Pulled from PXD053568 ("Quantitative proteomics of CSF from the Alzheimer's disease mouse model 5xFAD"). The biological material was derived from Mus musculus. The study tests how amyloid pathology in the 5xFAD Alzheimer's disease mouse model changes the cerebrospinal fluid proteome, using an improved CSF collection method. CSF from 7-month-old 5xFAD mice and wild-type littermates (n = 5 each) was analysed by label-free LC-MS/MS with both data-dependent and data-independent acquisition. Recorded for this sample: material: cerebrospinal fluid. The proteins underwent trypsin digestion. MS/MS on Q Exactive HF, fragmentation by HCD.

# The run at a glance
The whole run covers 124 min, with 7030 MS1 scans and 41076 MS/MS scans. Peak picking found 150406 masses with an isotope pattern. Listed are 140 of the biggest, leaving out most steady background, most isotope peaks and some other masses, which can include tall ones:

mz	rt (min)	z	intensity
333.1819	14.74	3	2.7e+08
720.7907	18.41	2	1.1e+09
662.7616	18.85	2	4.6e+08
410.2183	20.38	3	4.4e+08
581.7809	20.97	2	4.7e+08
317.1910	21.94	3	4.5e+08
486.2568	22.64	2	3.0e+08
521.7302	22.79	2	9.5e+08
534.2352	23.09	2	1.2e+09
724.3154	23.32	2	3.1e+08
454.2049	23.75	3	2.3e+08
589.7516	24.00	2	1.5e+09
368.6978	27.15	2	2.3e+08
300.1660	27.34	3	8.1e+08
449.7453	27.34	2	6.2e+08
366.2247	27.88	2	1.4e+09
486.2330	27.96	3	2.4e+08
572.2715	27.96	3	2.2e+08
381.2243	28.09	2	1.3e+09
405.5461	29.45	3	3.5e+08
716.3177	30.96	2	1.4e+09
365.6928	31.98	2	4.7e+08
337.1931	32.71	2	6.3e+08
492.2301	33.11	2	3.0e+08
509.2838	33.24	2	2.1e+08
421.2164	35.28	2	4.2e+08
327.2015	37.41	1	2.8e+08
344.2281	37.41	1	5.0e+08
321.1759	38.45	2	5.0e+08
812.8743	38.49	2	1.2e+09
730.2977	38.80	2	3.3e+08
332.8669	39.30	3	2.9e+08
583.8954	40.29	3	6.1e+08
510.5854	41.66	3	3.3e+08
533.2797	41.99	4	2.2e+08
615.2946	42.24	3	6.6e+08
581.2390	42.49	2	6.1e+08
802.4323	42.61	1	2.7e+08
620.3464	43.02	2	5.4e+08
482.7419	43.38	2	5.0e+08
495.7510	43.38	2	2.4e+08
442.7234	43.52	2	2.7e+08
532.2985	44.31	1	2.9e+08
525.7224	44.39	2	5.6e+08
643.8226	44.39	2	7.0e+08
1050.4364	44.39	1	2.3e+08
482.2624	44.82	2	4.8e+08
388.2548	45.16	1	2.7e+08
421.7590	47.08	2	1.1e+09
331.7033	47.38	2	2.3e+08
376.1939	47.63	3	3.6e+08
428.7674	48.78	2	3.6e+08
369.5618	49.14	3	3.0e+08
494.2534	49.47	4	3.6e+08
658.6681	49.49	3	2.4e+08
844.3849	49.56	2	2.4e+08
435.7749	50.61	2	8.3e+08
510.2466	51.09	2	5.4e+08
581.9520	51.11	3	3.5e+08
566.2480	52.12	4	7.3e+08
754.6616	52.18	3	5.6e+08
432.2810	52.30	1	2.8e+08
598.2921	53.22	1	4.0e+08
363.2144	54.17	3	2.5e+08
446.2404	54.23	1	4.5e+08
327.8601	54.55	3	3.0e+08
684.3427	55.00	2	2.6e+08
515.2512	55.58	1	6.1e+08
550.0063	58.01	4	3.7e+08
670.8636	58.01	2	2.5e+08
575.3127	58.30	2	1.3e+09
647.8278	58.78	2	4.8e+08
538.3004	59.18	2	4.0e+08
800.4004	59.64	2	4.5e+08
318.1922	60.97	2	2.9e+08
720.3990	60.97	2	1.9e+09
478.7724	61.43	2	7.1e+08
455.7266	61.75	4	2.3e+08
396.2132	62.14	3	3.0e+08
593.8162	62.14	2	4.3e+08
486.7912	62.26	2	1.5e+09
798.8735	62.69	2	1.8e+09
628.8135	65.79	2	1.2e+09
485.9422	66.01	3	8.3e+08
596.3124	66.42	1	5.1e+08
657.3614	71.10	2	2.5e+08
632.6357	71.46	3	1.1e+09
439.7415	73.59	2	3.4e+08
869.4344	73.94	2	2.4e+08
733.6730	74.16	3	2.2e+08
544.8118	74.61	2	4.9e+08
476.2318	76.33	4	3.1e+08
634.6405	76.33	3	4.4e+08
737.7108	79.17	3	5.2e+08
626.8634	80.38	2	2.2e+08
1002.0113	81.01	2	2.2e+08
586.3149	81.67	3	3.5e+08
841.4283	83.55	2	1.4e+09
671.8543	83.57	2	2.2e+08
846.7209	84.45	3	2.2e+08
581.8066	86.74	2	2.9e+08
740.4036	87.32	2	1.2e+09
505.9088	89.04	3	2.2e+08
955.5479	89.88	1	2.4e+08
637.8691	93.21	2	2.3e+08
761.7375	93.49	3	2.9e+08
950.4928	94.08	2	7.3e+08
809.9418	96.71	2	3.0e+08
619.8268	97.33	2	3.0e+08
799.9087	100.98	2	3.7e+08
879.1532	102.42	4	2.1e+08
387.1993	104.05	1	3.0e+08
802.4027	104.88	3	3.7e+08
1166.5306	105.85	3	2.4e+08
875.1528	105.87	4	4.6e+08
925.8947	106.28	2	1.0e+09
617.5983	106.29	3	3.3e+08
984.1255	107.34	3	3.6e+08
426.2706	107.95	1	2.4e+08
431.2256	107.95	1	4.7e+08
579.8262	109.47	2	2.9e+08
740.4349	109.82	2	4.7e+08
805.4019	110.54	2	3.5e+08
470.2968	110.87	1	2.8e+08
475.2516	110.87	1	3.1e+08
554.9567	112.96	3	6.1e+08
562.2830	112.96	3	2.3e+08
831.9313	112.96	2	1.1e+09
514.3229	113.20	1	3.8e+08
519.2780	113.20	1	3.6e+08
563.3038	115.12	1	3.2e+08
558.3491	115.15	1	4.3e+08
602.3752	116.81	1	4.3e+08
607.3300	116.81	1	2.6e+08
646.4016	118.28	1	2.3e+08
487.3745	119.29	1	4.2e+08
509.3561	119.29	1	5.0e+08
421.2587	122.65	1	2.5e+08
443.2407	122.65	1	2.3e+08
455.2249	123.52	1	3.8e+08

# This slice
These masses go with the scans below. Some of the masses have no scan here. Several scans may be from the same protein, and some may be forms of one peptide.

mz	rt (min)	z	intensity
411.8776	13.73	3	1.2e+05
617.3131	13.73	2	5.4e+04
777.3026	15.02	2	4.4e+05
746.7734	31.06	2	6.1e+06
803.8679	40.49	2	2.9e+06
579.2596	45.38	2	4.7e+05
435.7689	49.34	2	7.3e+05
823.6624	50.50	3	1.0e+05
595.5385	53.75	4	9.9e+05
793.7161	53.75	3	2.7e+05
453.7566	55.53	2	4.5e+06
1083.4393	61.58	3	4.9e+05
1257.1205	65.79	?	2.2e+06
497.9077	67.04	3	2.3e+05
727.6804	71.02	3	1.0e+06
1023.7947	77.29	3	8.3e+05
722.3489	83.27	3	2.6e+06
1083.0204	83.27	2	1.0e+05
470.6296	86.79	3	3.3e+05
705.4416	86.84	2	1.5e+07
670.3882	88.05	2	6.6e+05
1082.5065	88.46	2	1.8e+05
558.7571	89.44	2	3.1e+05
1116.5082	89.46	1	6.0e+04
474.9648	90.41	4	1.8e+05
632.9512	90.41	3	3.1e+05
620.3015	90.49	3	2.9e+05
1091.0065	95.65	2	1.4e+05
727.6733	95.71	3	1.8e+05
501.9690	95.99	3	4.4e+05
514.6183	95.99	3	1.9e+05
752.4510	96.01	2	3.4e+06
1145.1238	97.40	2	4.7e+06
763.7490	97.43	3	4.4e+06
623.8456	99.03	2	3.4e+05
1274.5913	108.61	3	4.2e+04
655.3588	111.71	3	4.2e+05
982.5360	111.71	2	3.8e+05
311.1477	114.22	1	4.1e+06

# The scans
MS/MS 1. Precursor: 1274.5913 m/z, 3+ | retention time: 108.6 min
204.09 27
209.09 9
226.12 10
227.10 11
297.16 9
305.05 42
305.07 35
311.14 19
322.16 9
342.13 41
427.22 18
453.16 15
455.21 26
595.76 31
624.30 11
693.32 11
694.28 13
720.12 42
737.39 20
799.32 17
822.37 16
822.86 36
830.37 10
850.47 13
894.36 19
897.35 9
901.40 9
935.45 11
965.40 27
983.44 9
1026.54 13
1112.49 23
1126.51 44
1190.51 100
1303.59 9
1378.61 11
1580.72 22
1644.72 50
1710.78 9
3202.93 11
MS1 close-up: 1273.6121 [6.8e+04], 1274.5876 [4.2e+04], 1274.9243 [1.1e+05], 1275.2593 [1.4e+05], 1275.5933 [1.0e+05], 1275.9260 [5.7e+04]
Leading candidate: YFLAELLSEPNQTENDALEPEDLPQAAEQDEM(+15.99)R (90%)
Fragment ions:
y10 1190.51
y14 1644.72
y10-CH4SO 1126.51
internal PED 342.13
y14++ 822.86
y10++ 595.76
y8 965.40
internal PEDL 455.21
y14-CH4SO 1580.72
b6 737.39
y7 894.36
b2 311.14
internal LSEP 427.22
y5 694.28
b7 850.47
b5 624.30
y24++ 1378.61
internal EP 227.10
internal PQ 226.12
y7-CH4SO 830.37
y11 1303.59
internal PQA 297.16
y2 322.16
y8-CH4SO 901.40
internal EP-H2O 209.09

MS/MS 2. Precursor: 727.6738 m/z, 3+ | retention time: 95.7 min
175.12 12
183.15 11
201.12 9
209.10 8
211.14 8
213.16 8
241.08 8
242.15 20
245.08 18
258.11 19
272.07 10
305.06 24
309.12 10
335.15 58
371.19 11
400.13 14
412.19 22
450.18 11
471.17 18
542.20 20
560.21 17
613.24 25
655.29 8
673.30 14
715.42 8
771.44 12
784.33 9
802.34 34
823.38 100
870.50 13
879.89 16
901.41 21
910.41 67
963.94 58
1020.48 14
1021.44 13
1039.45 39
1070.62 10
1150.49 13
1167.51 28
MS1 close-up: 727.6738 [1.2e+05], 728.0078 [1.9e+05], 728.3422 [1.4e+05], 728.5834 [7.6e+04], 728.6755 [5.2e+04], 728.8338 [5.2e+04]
Leading candidate: EC(+57.02)QAALEVLQESPLYDC(+57.02)R (99%)
Fragment ions:
y6 823.38
y7 910.41
y2 335.15
y8 1039.45
b7 802.34
y9 1167.51
y4 613.24
y6++ 412.19
b8 901.41
internal LQ 242.15
b5-H2O 542.20
internal QE 258.11
b4-H2O 471.17
b5 560.21
b3-H2O 400.13
b6 673.30
y9-NH3 1150.49
y8-H2O 1021.44
y1 175.12
internal PL-CO 183.15
internal LQE 371.19
y3 450.18
b2-H2O 272.07
b7-H2O 784.33
internal VL 213.16
b6-H2O 655.29
internal PL 211.14

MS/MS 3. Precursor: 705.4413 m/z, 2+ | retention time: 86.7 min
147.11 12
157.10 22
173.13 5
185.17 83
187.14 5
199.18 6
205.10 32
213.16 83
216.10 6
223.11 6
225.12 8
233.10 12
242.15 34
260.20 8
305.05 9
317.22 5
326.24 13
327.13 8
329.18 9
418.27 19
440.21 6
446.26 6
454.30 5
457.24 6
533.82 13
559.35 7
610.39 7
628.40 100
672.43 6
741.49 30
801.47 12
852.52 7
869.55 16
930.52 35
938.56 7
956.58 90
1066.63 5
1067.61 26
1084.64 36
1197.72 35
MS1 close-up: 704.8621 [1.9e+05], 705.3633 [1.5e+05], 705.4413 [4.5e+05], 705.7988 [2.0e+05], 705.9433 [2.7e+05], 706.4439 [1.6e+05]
Leading candidate: VIIQSQLPIGTLK (99%)
Fragment ions:
y6 628.40
y9 956.58
b2 213.16
a2 185.17
y10 1084.64
y11 1197.72
internal IQ 242.15
y7 741.49
y10-NH3 1067.61
y4 418.27
y8 869.55
y10-H2O++ 533.82
b3 326.24
y1 147.11
internal IQS 329.18
y2 260.20
y8-NH3 852.52
y6-H2O 610.39
y9-H2O 938.56
internal IQSQ 457.24
internal QS 216.10
y10-H2O 1066.63
b4 454.30

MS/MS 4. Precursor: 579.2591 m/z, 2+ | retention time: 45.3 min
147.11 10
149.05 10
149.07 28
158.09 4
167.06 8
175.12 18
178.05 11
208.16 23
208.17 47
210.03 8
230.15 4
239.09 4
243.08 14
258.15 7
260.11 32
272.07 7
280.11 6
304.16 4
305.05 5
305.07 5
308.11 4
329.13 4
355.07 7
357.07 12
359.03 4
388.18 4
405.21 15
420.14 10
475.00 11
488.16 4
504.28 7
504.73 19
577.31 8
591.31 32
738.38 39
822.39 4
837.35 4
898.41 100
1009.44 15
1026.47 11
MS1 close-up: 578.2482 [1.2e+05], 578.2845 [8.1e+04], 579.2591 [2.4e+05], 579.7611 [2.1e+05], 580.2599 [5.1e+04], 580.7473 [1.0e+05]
Leading candidate: MQC(+57.02)FSVTER (99%)
Fragment ions:
y7 898.41
y6 738.38
y5 591.31
b2 260.11
y8-H2O++ 504.73
y1 175.12
y8-NH3 1009.44
y3 405.21
b2-NH3 243.08
y8 1026.47
b3 420.14
y4 504.28
internal C(+57.02)F-CO 280.11
y2 304.16
internal C(+57.02)F 308.11
y1-NH3 158.09
y3-NH3 388.18

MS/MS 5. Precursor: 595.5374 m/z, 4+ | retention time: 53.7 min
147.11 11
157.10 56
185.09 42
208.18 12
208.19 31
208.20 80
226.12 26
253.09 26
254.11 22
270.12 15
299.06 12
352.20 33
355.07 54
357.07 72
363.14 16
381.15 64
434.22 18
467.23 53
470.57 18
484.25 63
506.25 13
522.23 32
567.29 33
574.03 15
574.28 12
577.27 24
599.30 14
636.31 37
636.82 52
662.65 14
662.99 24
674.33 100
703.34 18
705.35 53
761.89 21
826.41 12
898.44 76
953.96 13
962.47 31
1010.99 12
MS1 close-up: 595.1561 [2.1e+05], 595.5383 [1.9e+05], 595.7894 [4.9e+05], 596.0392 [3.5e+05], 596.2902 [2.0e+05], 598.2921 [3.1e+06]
Leading candidate: SPSSPQGSELHGWRPQVDC(+57.02)VR (99%)
Fragment ions:
y17+++ 674.33
y15++ 898.44
a2 157.10
y11++ 705.35
internal SELH 467.23
y10++ 636.82
b2 185.09
y16++ 962.47
internal PQ 226.12
b3-H2O 254.11
y12++ 761.89
y3 434.22
y11+++ 470.57
y18+++ 703.34
y15+++ 599.30
y16-NH3++ 953.96
y13++ 826.41
y17++ 1010.99

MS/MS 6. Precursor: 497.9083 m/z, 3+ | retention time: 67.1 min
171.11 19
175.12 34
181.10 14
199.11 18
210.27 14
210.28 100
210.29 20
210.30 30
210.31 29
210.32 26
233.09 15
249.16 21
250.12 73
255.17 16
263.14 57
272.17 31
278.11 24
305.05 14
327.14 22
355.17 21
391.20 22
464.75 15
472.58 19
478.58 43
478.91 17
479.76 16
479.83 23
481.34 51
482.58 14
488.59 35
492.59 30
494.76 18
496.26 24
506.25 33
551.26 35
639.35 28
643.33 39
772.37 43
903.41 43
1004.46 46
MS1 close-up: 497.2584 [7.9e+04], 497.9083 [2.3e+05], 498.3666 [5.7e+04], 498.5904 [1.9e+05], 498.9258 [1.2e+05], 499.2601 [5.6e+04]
Leading candidate: NYLPTMEFSHPR (99%)
Fragment ions:
a2 250.12
y8 1004.46
y6 772.37
y7 903.41
y5 643.33
y9++ 551.26
y1 175.12
y2 272.17
b2 278.11
y4 496.26
b3 391.20

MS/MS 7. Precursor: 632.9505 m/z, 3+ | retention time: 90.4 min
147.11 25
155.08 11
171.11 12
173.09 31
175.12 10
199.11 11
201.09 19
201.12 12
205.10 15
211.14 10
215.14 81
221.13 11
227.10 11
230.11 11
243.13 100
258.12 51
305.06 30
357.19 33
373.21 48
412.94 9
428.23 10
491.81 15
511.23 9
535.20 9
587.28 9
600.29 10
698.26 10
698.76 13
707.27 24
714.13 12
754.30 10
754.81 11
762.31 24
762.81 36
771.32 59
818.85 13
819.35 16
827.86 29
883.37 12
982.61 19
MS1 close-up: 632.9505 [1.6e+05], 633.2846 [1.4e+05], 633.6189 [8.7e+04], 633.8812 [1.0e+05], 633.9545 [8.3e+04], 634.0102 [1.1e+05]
Leading candidate: LEIPLNSDFQDNYYK plus a calcium ion in place of two protons (+37.947 Da), site not determined (40%) / another sequence or form (60%)
Fragment ions:
b2 243.13
a2 215.14
y12++ 771.32
y12-NH3++ 762.81
y13++ 827.86
y1 147.11
y12-H2O++ 762.31
y13-NH3++ 819.35
y13-H2O++ 818.85
y14-H2O++ 883.37
internal IP 211.14
y4 587.28

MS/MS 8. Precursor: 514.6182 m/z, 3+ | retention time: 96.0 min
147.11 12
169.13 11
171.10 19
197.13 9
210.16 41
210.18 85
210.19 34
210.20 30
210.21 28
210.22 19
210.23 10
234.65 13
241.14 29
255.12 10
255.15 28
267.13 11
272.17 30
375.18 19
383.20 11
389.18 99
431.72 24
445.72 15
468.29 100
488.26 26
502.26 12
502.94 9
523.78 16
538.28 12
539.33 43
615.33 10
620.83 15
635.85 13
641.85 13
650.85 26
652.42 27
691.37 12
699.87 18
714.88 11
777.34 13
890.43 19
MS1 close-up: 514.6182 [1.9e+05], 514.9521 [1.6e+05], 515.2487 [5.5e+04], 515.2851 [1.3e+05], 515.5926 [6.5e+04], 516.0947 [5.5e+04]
Leading candidate: LQALSPELLAPVPR with a calcium ion in place of two protons (+37.947 Da) (unlocalised) (90%)
Fragment ions:
y4 468.29
y5 539.33
y2 272.17
y2-NH3 255.15
y6 652.42
y12++ 650.85
b8 890.43
b7 777.34
y12-H2O++ 641.85
y4++ 234.65
y13++ 714.88
y11++ 615.33

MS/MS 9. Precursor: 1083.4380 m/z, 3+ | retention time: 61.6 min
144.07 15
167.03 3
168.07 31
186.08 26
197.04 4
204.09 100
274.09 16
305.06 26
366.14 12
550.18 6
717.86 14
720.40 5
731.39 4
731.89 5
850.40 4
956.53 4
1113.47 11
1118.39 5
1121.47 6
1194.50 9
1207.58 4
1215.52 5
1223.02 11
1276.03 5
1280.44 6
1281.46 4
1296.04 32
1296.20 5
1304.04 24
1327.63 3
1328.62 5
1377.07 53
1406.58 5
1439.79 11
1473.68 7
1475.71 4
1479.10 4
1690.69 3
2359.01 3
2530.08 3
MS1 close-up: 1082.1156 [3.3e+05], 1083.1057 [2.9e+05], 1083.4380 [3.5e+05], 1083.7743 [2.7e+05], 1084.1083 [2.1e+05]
Leading candidate: unassigned

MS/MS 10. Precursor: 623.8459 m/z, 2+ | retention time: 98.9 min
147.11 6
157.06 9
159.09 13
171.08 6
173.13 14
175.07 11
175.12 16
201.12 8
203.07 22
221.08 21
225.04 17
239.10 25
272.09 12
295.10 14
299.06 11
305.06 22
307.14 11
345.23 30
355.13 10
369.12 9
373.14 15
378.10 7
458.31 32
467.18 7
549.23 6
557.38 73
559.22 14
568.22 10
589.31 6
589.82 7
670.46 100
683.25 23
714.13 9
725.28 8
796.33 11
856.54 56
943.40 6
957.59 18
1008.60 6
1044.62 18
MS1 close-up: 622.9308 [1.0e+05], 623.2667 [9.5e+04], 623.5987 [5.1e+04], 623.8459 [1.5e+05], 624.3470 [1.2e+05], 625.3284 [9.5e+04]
Leading candidate: SDSTWIVLGLR (99%)
Fragment ions:
y6 670.46
y5 557.38
y7 856.54
y4 458.31
y3 345.23
b2 203.07
y9 1044.62
y8 957.59
y1 175.12
b4-H2O 373.14
b5-H2O 559.22
imm. W 159.09
b3-H2O 272.09
a2 175.07
Probable co-eluting peptide: TVM(+15.99)DDFAQFLDTC(+57.02)C(+57.02)K/3 at m/z 622.93, with y1 147.11, b2 201.12, y2 307.14, y3 467.18, y4 568.22, y5 683.25, b6 725.28, y6 796.33, y7 943.40

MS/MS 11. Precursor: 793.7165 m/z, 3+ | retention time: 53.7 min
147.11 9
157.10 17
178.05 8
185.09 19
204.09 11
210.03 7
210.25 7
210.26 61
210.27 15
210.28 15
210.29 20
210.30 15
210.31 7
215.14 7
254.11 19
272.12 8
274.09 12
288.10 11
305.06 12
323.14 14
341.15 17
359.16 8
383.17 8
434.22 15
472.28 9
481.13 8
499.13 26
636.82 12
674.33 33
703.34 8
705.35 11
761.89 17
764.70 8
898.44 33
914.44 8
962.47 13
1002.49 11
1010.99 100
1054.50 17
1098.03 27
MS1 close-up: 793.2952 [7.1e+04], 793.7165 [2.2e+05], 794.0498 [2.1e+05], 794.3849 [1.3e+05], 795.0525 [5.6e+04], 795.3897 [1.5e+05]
Same neutral mass as scan 5, in a different charge state and at about the same time. The peaks in common include scan 5's y3, y10++, y11++, y12++, y15++, y16++, y17++ and y18+++.
Leading candidate: SPSSPQGSELHGWRPQVDC(+57.02)VR (90%)
Fragment ions:
y17++ 1010.99
y15++ 898.44
y19++ 1098.03
b2 185.09
b3-H2O 254.11
y18++ 1054.50
a2 157.10
b4-H2O 341.15
y12++ 761.89
y3 434.22
y16++ 962.47
y10++ 636.82
y11++ 705.35
y17-NH3++ 1002.49
y18+++ 703.34
b3 272.12
b4 359.16
y20+++ 764.70

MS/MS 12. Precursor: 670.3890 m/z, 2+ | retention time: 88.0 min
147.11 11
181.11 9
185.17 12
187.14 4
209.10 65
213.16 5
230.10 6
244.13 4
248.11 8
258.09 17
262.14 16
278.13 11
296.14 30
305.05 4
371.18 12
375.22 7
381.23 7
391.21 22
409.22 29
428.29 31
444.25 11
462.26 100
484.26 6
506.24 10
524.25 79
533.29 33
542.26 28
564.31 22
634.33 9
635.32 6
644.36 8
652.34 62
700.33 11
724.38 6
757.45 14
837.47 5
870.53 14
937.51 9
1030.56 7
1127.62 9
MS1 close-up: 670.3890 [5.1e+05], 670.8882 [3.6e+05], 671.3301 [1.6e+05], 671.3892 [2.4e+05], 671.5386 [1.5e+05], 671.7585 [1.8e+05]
Leading candidate: VLPC(+57.02)LITDPALK (99%)
Fragment ions:
y4 428.29
y10++ 564.31
y8 870.53
y7 757.45
a2 185.17
y1 147.11
y10 1127.62
y6 644.36
y9 1030.56
b2 213.16

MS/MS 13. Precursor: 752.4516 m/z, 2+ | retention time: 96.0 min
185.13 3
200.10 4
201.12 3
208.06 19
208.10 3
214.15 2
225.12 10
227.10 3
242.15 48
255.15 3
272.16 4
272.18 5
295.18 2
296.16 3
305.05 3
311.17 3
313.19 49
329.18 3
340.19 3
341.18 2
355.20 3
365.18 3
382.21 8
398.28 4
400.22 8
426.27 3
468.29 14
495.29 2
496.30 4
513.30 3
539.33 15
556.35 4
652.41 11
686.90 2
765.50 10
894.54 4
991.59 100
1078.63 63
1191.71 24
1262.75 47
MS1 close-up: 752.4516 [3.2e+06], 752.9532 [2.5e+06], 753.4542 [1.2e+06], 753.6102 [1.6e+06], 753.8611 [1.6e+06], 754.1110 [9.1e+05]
Relative to scan 8, this peptide measures about 37.94 Da lighter. Shared peaks include that scan's y2, y4, y5 and y6.
Leading candidate: LQALSPELLAPVPR (99%)
Fragment ions:
y9 991.59
y10 1078.63
b3 313.19
b2 242.15
y12 1262.75
y11 1191.71
y5 539.33
y4 468.29
y6 652.41
y7 765.50
b2-NH3 225.12
internal QALS 400.22
y2 272.18
y9++ 496.30
internal ALS 272.16
internal QA 200.10
y8 894.54
a4 398.28
b4 426.27
b5 513.30
y2-NH3 255.15
b3-NH3 296.16
internal LS 201.12
internal PEL 340.19
internal AL 185.13
internal PE 227.10
b5-H2O 495.29
y13-H2O++ 686.90
a2 214.15
b3-H2O 295.18

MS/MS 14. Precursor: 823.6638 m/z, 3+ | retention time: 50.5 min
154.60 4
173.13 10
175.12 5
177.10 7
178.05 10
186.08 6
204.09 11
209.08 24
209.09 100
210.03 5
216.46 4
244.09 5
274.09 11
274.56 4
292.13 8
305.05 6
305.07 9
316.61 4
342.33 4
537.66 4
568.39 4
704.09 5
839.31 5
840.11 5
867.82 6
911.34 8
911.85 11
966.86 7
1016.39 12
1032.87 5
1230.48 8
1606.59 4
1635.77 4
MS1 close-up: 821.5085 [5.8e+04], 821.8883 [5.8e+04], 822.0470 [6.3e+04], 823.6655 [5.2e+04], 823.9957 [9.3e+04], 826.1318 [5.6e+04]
Leading candidate: GFSLDQSGASC(+57.02)EDVDEC(+57.02)EGNHR (90%)
Fragment ions:
y8 1016.39
y16++ isotope 911.85
y16++ 911.34
y10 1230.48
b3 292.13
y17-NH3++ 966.86
a2 177.10
y15++ 867.82
y18++ 1032.87
y1 175.12
y14++ 839.31
y13 1606.59

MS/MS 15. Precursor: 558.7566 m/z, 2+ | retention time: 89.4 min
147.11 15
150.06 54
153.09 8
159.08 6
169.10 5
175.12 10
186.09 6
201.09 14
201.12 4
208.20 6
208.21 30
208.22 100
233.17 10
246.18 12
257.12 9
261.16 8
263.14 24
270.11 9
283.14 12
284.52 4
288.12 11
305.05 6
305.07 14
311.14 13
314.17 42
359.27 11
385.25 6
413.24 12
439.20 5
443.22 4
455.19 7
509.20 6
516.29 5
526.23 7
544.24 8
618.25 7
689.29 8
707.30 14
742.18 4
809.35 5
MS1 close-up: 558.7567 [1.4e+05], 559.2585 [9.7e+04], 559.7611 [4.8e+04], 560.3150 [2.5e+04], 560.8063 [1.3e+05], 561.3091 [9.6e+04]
Leading candidate: ASEAGQYFLM (99%)
Fragment ions:
y1 150.06
y2 263.14
b7 707.30
b3 288.12
internal AGQ 257.12
b3-H2O 270.11
b7-H2O 689.29
b6 544.24
b6-H2O 526.23
b2 159.08
internal QYF 439.20

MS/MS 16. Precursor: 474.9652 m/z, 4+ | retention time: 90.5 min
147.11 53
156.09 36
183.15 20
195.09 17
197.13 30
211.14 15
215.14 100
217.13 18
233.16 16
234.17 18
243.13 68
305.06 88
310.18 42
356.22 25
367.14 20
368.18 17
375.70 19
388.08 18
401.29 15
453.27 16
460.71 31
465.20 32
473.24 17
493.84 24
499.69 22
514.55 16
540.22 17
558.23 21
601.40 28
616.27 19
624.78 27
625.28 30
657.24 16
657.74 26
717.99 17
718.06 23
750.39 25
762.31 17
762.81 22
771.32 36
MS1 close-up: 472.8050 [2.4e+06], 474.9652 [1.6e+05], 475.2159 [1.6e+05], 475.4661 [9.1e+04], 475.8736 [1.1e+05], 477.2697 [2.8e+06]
Leading candidate: LEIPLNSDFQDNYYK with a calcium ion in place of two protons (+37.947 Da); the site is not settled (40%) / another sequence or form (60%)
Fragment ions:
a2 215.14
b2 243.13
y1 147.11
y2 310.18
y12++ 771.32
y10-NH3++ 657.74
b3 356.22
y12-NH3++ 762.81
internal SD(+37.95)F 388.08
y3 473.24
y12-H2O++ 762.31
b4 453.27
y10-H2O++ 657.24

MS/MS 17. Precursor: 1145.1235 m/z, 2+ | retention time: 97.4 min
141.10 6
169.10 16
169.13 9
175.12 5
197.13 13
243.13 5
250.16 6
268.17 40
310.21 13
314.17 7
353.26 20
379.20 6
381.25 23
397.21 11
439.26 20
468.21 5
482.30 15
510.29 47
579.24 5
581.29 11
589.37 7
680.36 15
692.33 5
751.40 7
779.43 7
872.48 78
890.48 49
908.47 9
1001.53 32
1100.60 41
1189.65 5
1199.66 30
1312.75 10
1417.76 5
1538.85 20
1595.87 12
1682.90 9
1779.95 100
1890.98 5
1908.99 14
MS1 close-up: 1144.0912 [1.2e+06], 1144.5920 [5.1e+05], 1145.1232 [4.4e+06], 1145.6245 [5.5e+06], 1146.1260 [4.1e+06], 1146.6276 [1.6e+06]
Leading candidate: APVIEPSGPELVVEPGETVTLR (99%)
Fragment ions:
y17 1779.95
y8 872.48
y17++ 890.48
b5 510.29
y10 1100.60
b3 268.17
y9 1001.53
y11 1199.66
b4 381.25
a4 353.26
internal PVIE 439.26
y14 1538.85
b2 169.10
a5 482.30
y18 1908.99
internal PVI 310.21
internal PV 197.13
y15 1595.87
internal PSGPEL 581.29
internal GPEL 397.21
y12 1312.75
internal PV-CO 169.13
y16 1682.90
b8 751.40
y5 589.37
b3-H2O 250.16
a2 141.10
y1 175.12
internal IE 243.13
y18-H2O 1890.98
internal PSGPE 468.21
b12 1189.65
b14 1417.76

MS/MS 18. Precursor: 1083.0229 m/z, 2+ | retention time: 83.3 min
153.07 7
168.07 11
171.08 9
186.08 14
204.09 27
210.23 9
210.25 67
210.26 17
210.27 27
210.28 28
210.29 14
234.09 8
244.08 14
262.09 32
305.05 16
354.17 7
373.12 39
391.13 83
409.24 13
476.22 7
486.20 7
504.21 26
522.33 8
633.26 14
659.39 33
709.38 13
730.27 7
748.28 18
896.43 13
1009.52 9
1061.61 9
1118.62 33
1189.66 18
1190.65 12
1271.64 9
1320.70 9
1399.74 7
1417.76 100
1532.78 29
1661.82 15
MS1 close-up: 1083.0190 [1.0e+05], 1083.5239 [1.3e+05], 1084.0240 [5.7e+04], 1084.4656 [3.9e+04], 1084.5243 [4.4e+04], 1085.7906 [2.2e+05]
Leading candidate: C(+57.02)TELEDPMAGSTTIHLYVK (99%)
Fragment ions:
y13 1417.76
b3 391.13
b3-H2O 373.12
y5 659.39
y10 1118.62
b2 262.09
y14 1532.78
b4 504.21
y11 1189.66
b6 748.28
y15 1661.82
b2-H2O 244.08
b5 633.26
y3 409.24
y13++ 709.38
y12 1320.70
y9 1061.61
a2 234.09
y4 522.33
b6-H2O 730.27
b4-H2O 486.20
y13-H2O 1399.74
a4 476.22

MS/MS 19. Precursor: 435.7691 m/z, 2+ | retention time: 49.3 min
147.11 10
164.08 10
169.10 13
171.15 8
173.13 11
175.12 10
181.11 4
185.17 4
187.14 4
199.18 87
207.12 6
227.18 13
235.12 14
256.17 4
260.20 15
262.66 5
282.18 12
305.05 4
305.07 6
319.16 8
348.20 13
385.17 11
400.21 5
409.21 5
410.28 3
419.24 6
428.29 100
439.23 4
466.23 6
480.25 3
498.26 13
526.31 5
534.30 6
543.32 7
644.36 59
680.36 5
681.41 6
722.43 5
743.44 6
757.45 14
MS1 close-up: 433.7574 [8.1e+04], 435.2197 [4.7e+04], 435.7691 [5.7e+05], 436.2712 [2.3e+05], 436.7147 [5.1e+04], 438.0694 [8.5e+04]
Against scan 12, this peptide measures about 469.24 Da lighter. The peaks in common include scan 12's y1, y4, y6 and y7.
Leading candidate: LITDPALK (90%) / IITGPEIK (5%)
Fragment ions (top candidate):
y4 428.29
a2 199.18
y6 644.36
y2 260.20
y7 757.45
internal PA 169.10
b2 227.18
internal PAL 282.18
internal TDPA 385.17
y1 147.11
y5 543.32
y4-H2O 410.28

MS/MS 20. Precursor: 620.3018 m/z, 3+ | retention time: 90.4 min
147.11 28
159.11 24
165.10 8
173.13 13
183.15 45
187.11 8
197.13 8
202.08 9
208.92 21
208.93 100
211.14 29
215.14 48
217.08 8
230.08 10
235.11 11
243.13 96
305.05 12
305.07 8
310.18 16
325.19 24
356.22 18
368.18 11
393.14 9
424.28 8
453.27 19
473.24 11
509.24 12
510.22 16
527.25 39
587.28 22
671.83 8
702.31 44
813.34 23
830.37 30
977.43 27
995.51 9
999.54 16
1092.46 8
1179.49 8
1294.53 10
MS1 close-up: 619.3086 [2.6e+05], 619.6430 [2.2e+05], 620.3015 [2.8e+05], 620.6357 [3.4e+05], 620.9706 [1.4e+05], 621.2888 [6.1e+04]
Leading candidate: LEIPLNSDFQDNYYK (99%)
Fragment ions:
b2 243.13
a2 215.14
internal IP-CO 183.15
y5 702.31
internal PLNSD 527.25
y6 830.37
internal IP 211.14
y1 147.11
y7 977.43
internal PLN 325.19
y6-NH3 813.34
y4 587.28
b4 453.27
b3 356.22
y2 310.18
y3 473.24
internal DN 230.08
internal DNY 393.14
internal NS 202.08
y9 1179.49
y8 1092.46

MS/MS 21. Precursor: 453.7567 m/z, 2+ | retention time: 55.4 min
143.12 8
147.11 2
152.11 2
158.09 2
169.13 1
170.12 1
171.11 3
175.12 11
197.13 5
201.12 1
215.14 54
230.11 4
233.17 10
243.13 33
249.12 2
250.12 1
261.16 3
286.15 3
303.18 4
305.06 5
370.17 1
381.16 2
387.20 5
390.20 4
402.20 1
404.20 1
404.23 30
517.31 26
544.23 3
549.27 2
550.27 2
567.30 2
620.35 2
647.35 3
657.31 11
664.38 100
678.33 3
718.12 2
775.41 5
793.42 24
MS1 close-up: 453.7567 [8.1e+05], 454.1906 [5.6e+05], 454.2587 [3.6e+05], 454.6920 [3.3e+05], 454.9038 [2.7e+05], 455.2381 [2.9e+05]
Leading candidate: LEFITQR (99%)
Fragment ions:
y5 664.38
a2 215.14
b2 243.13
y3 404.23
y4 517.31
y6 793.42
y1 175.12
internal FI-CO 233.17
y3-NH3 387.20
y6-H2O 775.41
y2 303.18
b3 390.20
internal TQ 230.11
y5-NH3 647.35
y2-NH3 286.15
internal FI 261.16
y1-NH3 158.09

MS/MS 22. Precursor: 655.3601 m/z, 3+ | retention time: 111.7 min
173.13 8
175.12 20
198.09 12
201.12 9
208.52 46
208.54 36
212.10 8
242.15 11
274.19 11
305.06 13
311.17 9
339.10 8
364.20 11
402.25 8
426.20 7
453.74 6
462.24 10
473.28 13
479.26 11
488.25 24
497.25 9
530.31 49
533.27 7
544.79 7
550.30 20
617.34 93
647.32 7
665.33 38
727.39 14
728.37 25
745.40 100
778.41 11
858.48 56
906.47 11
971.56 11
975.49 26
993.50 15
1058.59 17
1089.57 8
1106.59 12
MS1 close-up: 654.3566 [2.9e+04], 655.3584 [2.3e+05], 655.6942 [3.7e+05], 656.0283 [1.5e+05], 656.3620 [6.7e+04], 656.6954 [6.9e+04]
Leading candidate: PNGPLADLQSLLQSGAQVR (99%)
Fragment ions:
y7 745.40
y6 617.34
y8 858.48
y5 530.31
b7 665.33
b10-H2O 975.49
y7-NH3 728.37
y1 175.12
b6 550.30
y10 1058.59
b10 993.50
y7-H2O 727.39
y4 473.28
b11 1106.59
b5 479.26
b8 778.41
internal LQ 242.15
y7-H2O++ 364.20
y9 971.56
y2 274.19
b9 906.47
b5-NH3 462.24
internal SL 201.12
internal SL-CO 173.13
b2 212.10
b11-NH3 1089.57
y3 402.25
b6-NH3 533.27
b7-H2O 647.32

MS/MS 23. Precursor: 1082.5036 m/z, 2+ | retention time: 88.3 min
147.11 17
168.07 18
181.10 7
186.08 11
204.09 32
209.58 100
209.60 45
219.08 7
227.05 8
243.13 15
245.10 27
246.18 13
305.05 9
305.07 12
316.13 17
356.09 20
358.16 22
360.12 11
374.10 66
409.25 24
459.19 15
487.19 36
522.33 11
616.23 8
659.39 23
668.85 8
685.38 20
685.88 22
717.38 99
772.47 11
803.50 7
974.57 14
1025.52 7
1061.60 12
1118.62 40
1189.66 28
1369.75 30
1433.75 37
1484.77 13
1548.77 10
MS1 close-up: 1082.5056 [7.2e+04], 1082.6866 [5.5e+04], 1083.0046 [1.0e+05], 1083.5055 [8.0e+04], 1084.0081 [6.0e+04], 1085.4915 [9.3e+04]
Compared with scan 18, the neutral mass is about 1.04 Da lighter. Shared peaks include scan 18's y3, y4, y5, y9, y10 and y11.
Leading candidate: C(+39.99)TELEDPM(+15.99)AGSTTIHLYVK (70%) / another sequence or form (30%)
Fragment ions:
y13++ 717.38
b3 374.10
y10 1118.62
y13 1433.75
b4 487.19
y13-CH4SO 1369.75
y11 1189.66
internal PM(+15.99) 245.10
y3 409.25
y5 659.39
internal LED 358.16
y13-CH4SO++ isotope 685.88
b3-H2O 356.09
y13-CH4SO++ 685.38
y1 147.11
internal PM(+15.99)A 316.13
internal EL 243.13
a4 459.19
y8 974.57
y2 246.18
y14-CH4SO 1484.77
y9 1061.60
y4 522.33
y6 772.47
internal DPM(+15.99) 360.12
y14 1548.77
b5 616.23
y12++ 668.85
b2-H2O 227.05
internal M(+15.99)A 219.08

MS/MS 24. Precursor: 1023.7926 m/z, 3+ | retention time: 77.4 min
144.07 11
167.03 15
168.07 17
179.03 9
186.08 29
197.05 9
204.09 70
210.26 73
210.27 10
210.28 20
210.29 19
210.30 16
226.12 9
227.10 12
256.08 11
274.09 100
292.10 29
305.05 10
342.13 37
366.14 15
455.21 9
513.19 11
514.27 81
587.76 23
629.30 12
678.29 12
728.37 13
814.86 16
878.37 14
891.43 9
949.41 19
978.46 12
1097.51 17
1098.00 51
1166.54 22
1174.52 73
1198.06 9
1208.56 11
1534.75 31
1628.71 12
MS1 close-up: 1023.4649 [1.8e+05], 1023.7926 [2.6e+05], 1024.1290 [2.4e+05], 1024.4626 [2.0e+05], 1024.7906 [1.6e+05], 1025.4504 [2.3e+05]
Leading candidate: LSEPNQTENDALEPEDLPQAAEQDEMR (60%) / another sequence or form (40%)
Fragment ions:
y10 1174.52
y10++ 587.76
y8 949.41
y14++ 814.86
y7 878.37
y14 1628.71
y5 678.29

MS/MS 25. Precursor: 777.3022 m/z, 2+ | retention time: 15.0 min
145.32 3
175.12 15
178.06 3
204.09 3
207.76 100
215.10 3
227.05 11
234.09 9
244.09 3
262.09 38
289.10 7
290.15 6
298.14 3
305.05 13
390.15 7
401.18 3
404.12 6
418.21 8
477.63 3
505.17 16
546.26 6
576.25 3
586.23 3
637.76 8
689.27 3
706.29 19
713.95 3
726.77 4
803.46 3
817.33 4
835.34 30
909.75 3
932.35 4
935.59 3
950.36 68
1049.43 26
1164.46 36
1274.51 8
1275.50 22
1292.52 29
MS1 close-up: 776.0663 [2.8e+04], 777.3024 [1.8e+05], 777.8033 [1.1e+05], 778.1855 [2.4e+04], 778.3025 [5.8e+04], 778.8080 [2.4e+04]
Leading candidate: TC(+57.02)QDVDEC(+57.02)QQDR (99%)
Fragment ions:
y7 950.36
b2 262.09
y9 1164.46
y6 835.34
y10 1292.52
y8 1049.43
y10-NH3 1275.50
y5 706.29
b4 505.17
y1 175.12
a2 234.09
y3 418.21
y10-H2O++ 637.76
y10-H2O 1274.51
internal C(+57.02)Q 289.10
b3 390.15
y2 290.15
internal C(+57.02)QD 404.12
y4 546.26
y11++ 726.77
y7-H2O 932.35
y6-H2O 817.33
y3-NH3 401.18
internal DV 215.10
internal QD 244.09
y5-NH3 689.27
b5-H2O 586.23

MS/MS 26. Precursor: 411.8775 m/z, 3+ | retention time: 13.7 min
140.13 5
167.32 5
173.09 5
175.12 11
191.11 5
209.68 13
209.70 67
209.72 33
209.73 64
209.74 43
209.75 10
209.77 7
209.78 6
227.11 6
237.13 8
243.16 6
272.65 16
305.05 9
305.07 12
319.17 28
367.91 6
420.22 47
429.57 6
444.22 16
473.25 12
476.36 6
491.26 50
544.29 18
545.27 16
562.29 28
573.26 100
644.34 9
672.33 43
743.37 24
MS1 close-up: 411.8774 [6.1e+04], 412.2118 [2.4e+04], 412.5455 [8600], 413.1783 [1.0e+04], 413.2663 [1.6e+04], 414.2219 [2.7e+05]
Leading candidate: SRAEEVAATGSR (99%)
Fragment ions:
b5 573.26
y5 491.26
y4 420.22
b6 672.33
y6 562.29
y3 319.17
b7 743.37
y6-H2O 544.29
b4 444.22
y6-H2O++ 272.65
y6-NH3 545.27
y5-H2O 473.25
y1 175.12
y7-NH3 644.34
y5-H2O++ 237.13
b2-NH3 227.11
internal AT 173.09

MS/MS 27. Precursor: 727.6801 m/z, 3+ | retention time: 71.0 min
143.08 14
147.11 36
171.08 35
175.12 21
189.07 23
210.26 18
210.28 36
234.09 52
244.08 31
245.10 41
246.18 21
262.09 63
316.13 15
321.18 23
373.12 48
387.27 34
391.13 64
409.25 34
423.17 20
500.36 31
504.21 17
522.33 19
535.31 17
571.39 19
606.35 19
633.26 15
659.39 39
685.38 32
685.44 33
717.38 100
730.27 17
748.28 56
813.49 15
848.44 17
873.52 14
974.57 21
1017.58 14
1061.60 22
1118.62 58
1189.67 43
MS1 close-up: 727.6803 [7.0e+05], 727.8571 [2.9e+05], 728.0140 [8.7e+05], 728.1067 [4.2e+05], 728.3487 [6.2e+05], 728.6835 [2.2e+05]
Against scan 18, the neutral mass is about 15.99 Da heavier. Shared peaks include that scan's b5, b6, y3, y4, y5, y9, y10 and y11. Moved by the same mass, divided by the ion's charge: scan 18's y13++ to 717.38.
Leading candidate: C(+57.02)TELEDPM(+15.99)AGSTTIHLYVK (99%)
Fragment ions:
y13++ 717.38
b3 391.13
b2 262.09
y10 1118.62
b6 748.28
a2 234.09
b3-H2O 373.12
y11 1189.67
internal PM(+15.99) 245.10
y5 659.39
y1 147.11
y3 409.25
y13-CH4SO++ 685.38
b2-H2O 244.08
y9 1061.60
y8 974.57
y2 246.18
y4 522.33
b6-H2O 730.27
b4 504.21
b5 633.26
internal PM(+15.99)A 316.13
y7 873.52

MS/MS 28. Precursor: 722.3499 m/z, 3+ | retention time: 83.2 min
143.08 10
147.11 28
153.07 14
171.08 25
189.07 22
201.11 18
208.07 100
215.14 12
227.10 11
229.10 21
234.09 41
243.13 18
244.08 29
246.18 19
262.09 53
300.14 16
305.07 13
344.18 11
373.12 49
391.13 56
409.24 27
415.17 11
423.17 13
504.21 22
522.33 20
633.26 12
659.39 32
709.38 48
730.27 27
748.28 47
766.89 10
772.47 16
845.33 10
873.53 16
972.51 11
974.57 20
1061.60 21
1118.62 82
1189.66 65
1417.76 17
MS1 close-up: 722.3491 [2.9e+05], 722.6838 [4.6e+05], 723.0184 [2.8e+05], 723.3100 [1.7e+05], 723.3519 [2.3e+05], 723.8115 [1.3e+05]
Same neutral mass as scan 18, at another charge and at about the same time. Recurring here: that scan's y3, y4, y5, y9, y10, y11, y13 and y13++.
Leading candidate: C(+57.02)TELEDPMAGSTTIHLYVK (99%)
Fragment ions:
y10 1118.62
y11 1189.66
b3 391.13
b2 262.09
b3-H2O 373.12
y13++ 709.38
b6 748.28
a2 234.09
y5 659.39
b2-H2O 244.08
y1 147.11
y3 409.24
b6-H2O 730.27
b4 504.21
y9 1061.60
internal PM 229.10
y4 522.33
y8 974.57
y2 246.18
internal EL 243.13
internal PM-CO 201.11
y13 1417.76
y7 873.53
y6 772.47
internal PMA 300.14
b5 633.26
internal TI 215.14
internal DPMA 415.17
internal TEL 344.18
y14++ 766.89
b7 845.33

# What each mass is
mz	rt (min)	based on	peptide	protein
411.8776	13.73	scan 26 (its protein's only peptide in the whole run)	SRAEEVAATGSR	Wfdc1 (rests on one peptide)
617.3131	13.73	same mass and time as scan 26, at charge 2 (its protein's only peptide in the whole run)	SRAEEVAATGSR	Wfdc1 (rests on one peptide)
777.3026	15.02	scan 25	TC(+57.02)QDVDEC(+57.02)QQDR	Gas6
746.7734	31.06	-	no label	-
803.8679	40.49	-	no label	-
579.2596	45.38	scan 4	MQC(+57.02)FSVTER	Gas6
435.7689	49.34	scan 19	LITDPALK	Csf1r
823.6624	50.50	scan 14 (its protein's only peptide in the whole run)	GFSLDQSGASC(+57.02)EDVDEC(+57.02)EGNHR	Fbn1 (rests on one peptide)
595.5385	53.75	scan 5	SPSSPQGSELHGWRPQVDC(+57.02)VR	Gfra2
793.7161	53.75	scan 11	SPSSPQGSELHGWRPQVDC(+57.02)VR	Gfra2
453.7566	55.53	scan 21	LEFITQR	Csf1r
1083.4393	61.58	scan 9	no label	-
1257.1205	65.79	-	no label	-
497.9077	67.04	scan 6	NYLPTMEFSHPR	Pld3
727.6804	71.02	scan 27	C(+57.02)TELEDPM(+15.99)AGSTTIHLYVK	Csf1r
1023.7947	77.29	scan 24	LSEPNQTENDALEPEDLPQAAEQDEMR (uncertain)	Sst, if the peptide is right
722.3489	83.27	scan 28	C(+57.02)TELEDPMAGSTTIHLYVK	Csf1r
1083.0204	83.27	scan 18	C(+57.02)TELEDPMAGSTTIHLYVK	Csf1r
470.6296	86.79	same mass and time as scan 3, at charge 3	VIIQSQLPIGTLK	Csf1r
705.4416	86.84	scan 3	VIIQSQLPIGTLK	Csf1r
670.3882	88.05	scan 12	VLPC(+57.02)LITDPALK	Csf1r
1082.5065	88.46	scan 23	C(+39.99)TELEDPM(+15.99)AGSTTIHLYVK (uncertain)	Csf1r, if the peptide is right
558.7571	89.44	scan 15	ASEAGQYFLM	Csf1r
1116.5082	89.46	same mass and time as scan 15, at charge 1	ASEAGQYFLM	Csf1r
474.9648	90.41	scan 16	LEIPLNSDFQDNYYK and a calcium ion in place of two protons (+37.947 Da), position not fixed by the fragments (only a guess)	Csf1r, if the peptide is right
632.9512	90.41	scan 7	LEIPLNSDFQDNYYK with a calcium ion in place of two protons (+37.947 Da); the site is not settled (only a guess)	Csf1r, if the peptide is right
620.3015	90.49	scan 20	LEIPLNSDFQDNYYK	Csf1r
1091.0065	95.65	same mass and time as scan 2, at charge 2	EC(+57.02)QAALEVLQESPLYDC(+57.02)R	Gfra2
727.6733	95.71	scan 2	EC(+57.02)QAALEVLQESPLYDC(+57.02)R	Gfra2
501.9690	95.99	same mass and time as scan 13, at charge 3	LQALSPELLAPVPR	Lrg1
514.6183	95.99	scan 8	LQALSPELLAPVPR with a calcium ion in place of two protons (+37.947 Da); the site is not settled	Lrg1
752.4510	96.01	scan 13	LQALSPELLAPVPR	Lrg1
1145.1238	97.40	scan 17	APVIEPSGPELVVEPGETVTLR	Csf1r
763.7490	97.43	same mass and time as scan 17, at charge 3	APVIEPSGPELVVEPGETVTLR	Csf1r
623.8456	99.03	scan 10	SDSTWIVLGLR	Gas6
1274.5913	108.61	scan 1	YFLAELLSEPNQTENDALEPEDLPQAAEQDEM(+15.99)R	Sst
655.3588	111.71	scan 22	PNGPLADLQSLLQSGAQVR	Pld3
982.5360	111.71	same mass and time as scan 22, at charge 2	PNGPLADLQSLLQSGAQVR	Pld3
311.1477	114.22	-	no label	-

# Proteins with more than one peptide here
- Scans 2, 5 and 11: 2 peptides of GDNF family receptor alpha-2 (Gfra2, O08842). These scans cover residues 22-42 and 77-94 of its 464 residues.
- Scans 3, 12, 15, 17, 18, 19, 20, 21, 27 and 28: 8 peptides of Macrophage colony-stimulating factor 1 receptor (Csf1r, P09581). These scans cover residues 20-41, 84-102, 124-135, 244-258, 349-355, 371-380 and 464-476 of its 977 residues. Scans 7, 16 and 23 may belong here too.
- Scans 4, 10 and 25: 3 peptides of Growth arrest-specific protein 6 (Gas6, Q61592). These scans cover residues 232-243, 338-348 and 465-473 of its 674 residues.
- Scans 6 and 22: 2 peptides of 5'-3' exonuclease PLD3 (Pld3, O35405). These scans cover residues 168-186 and 326-337 of its 488 residues.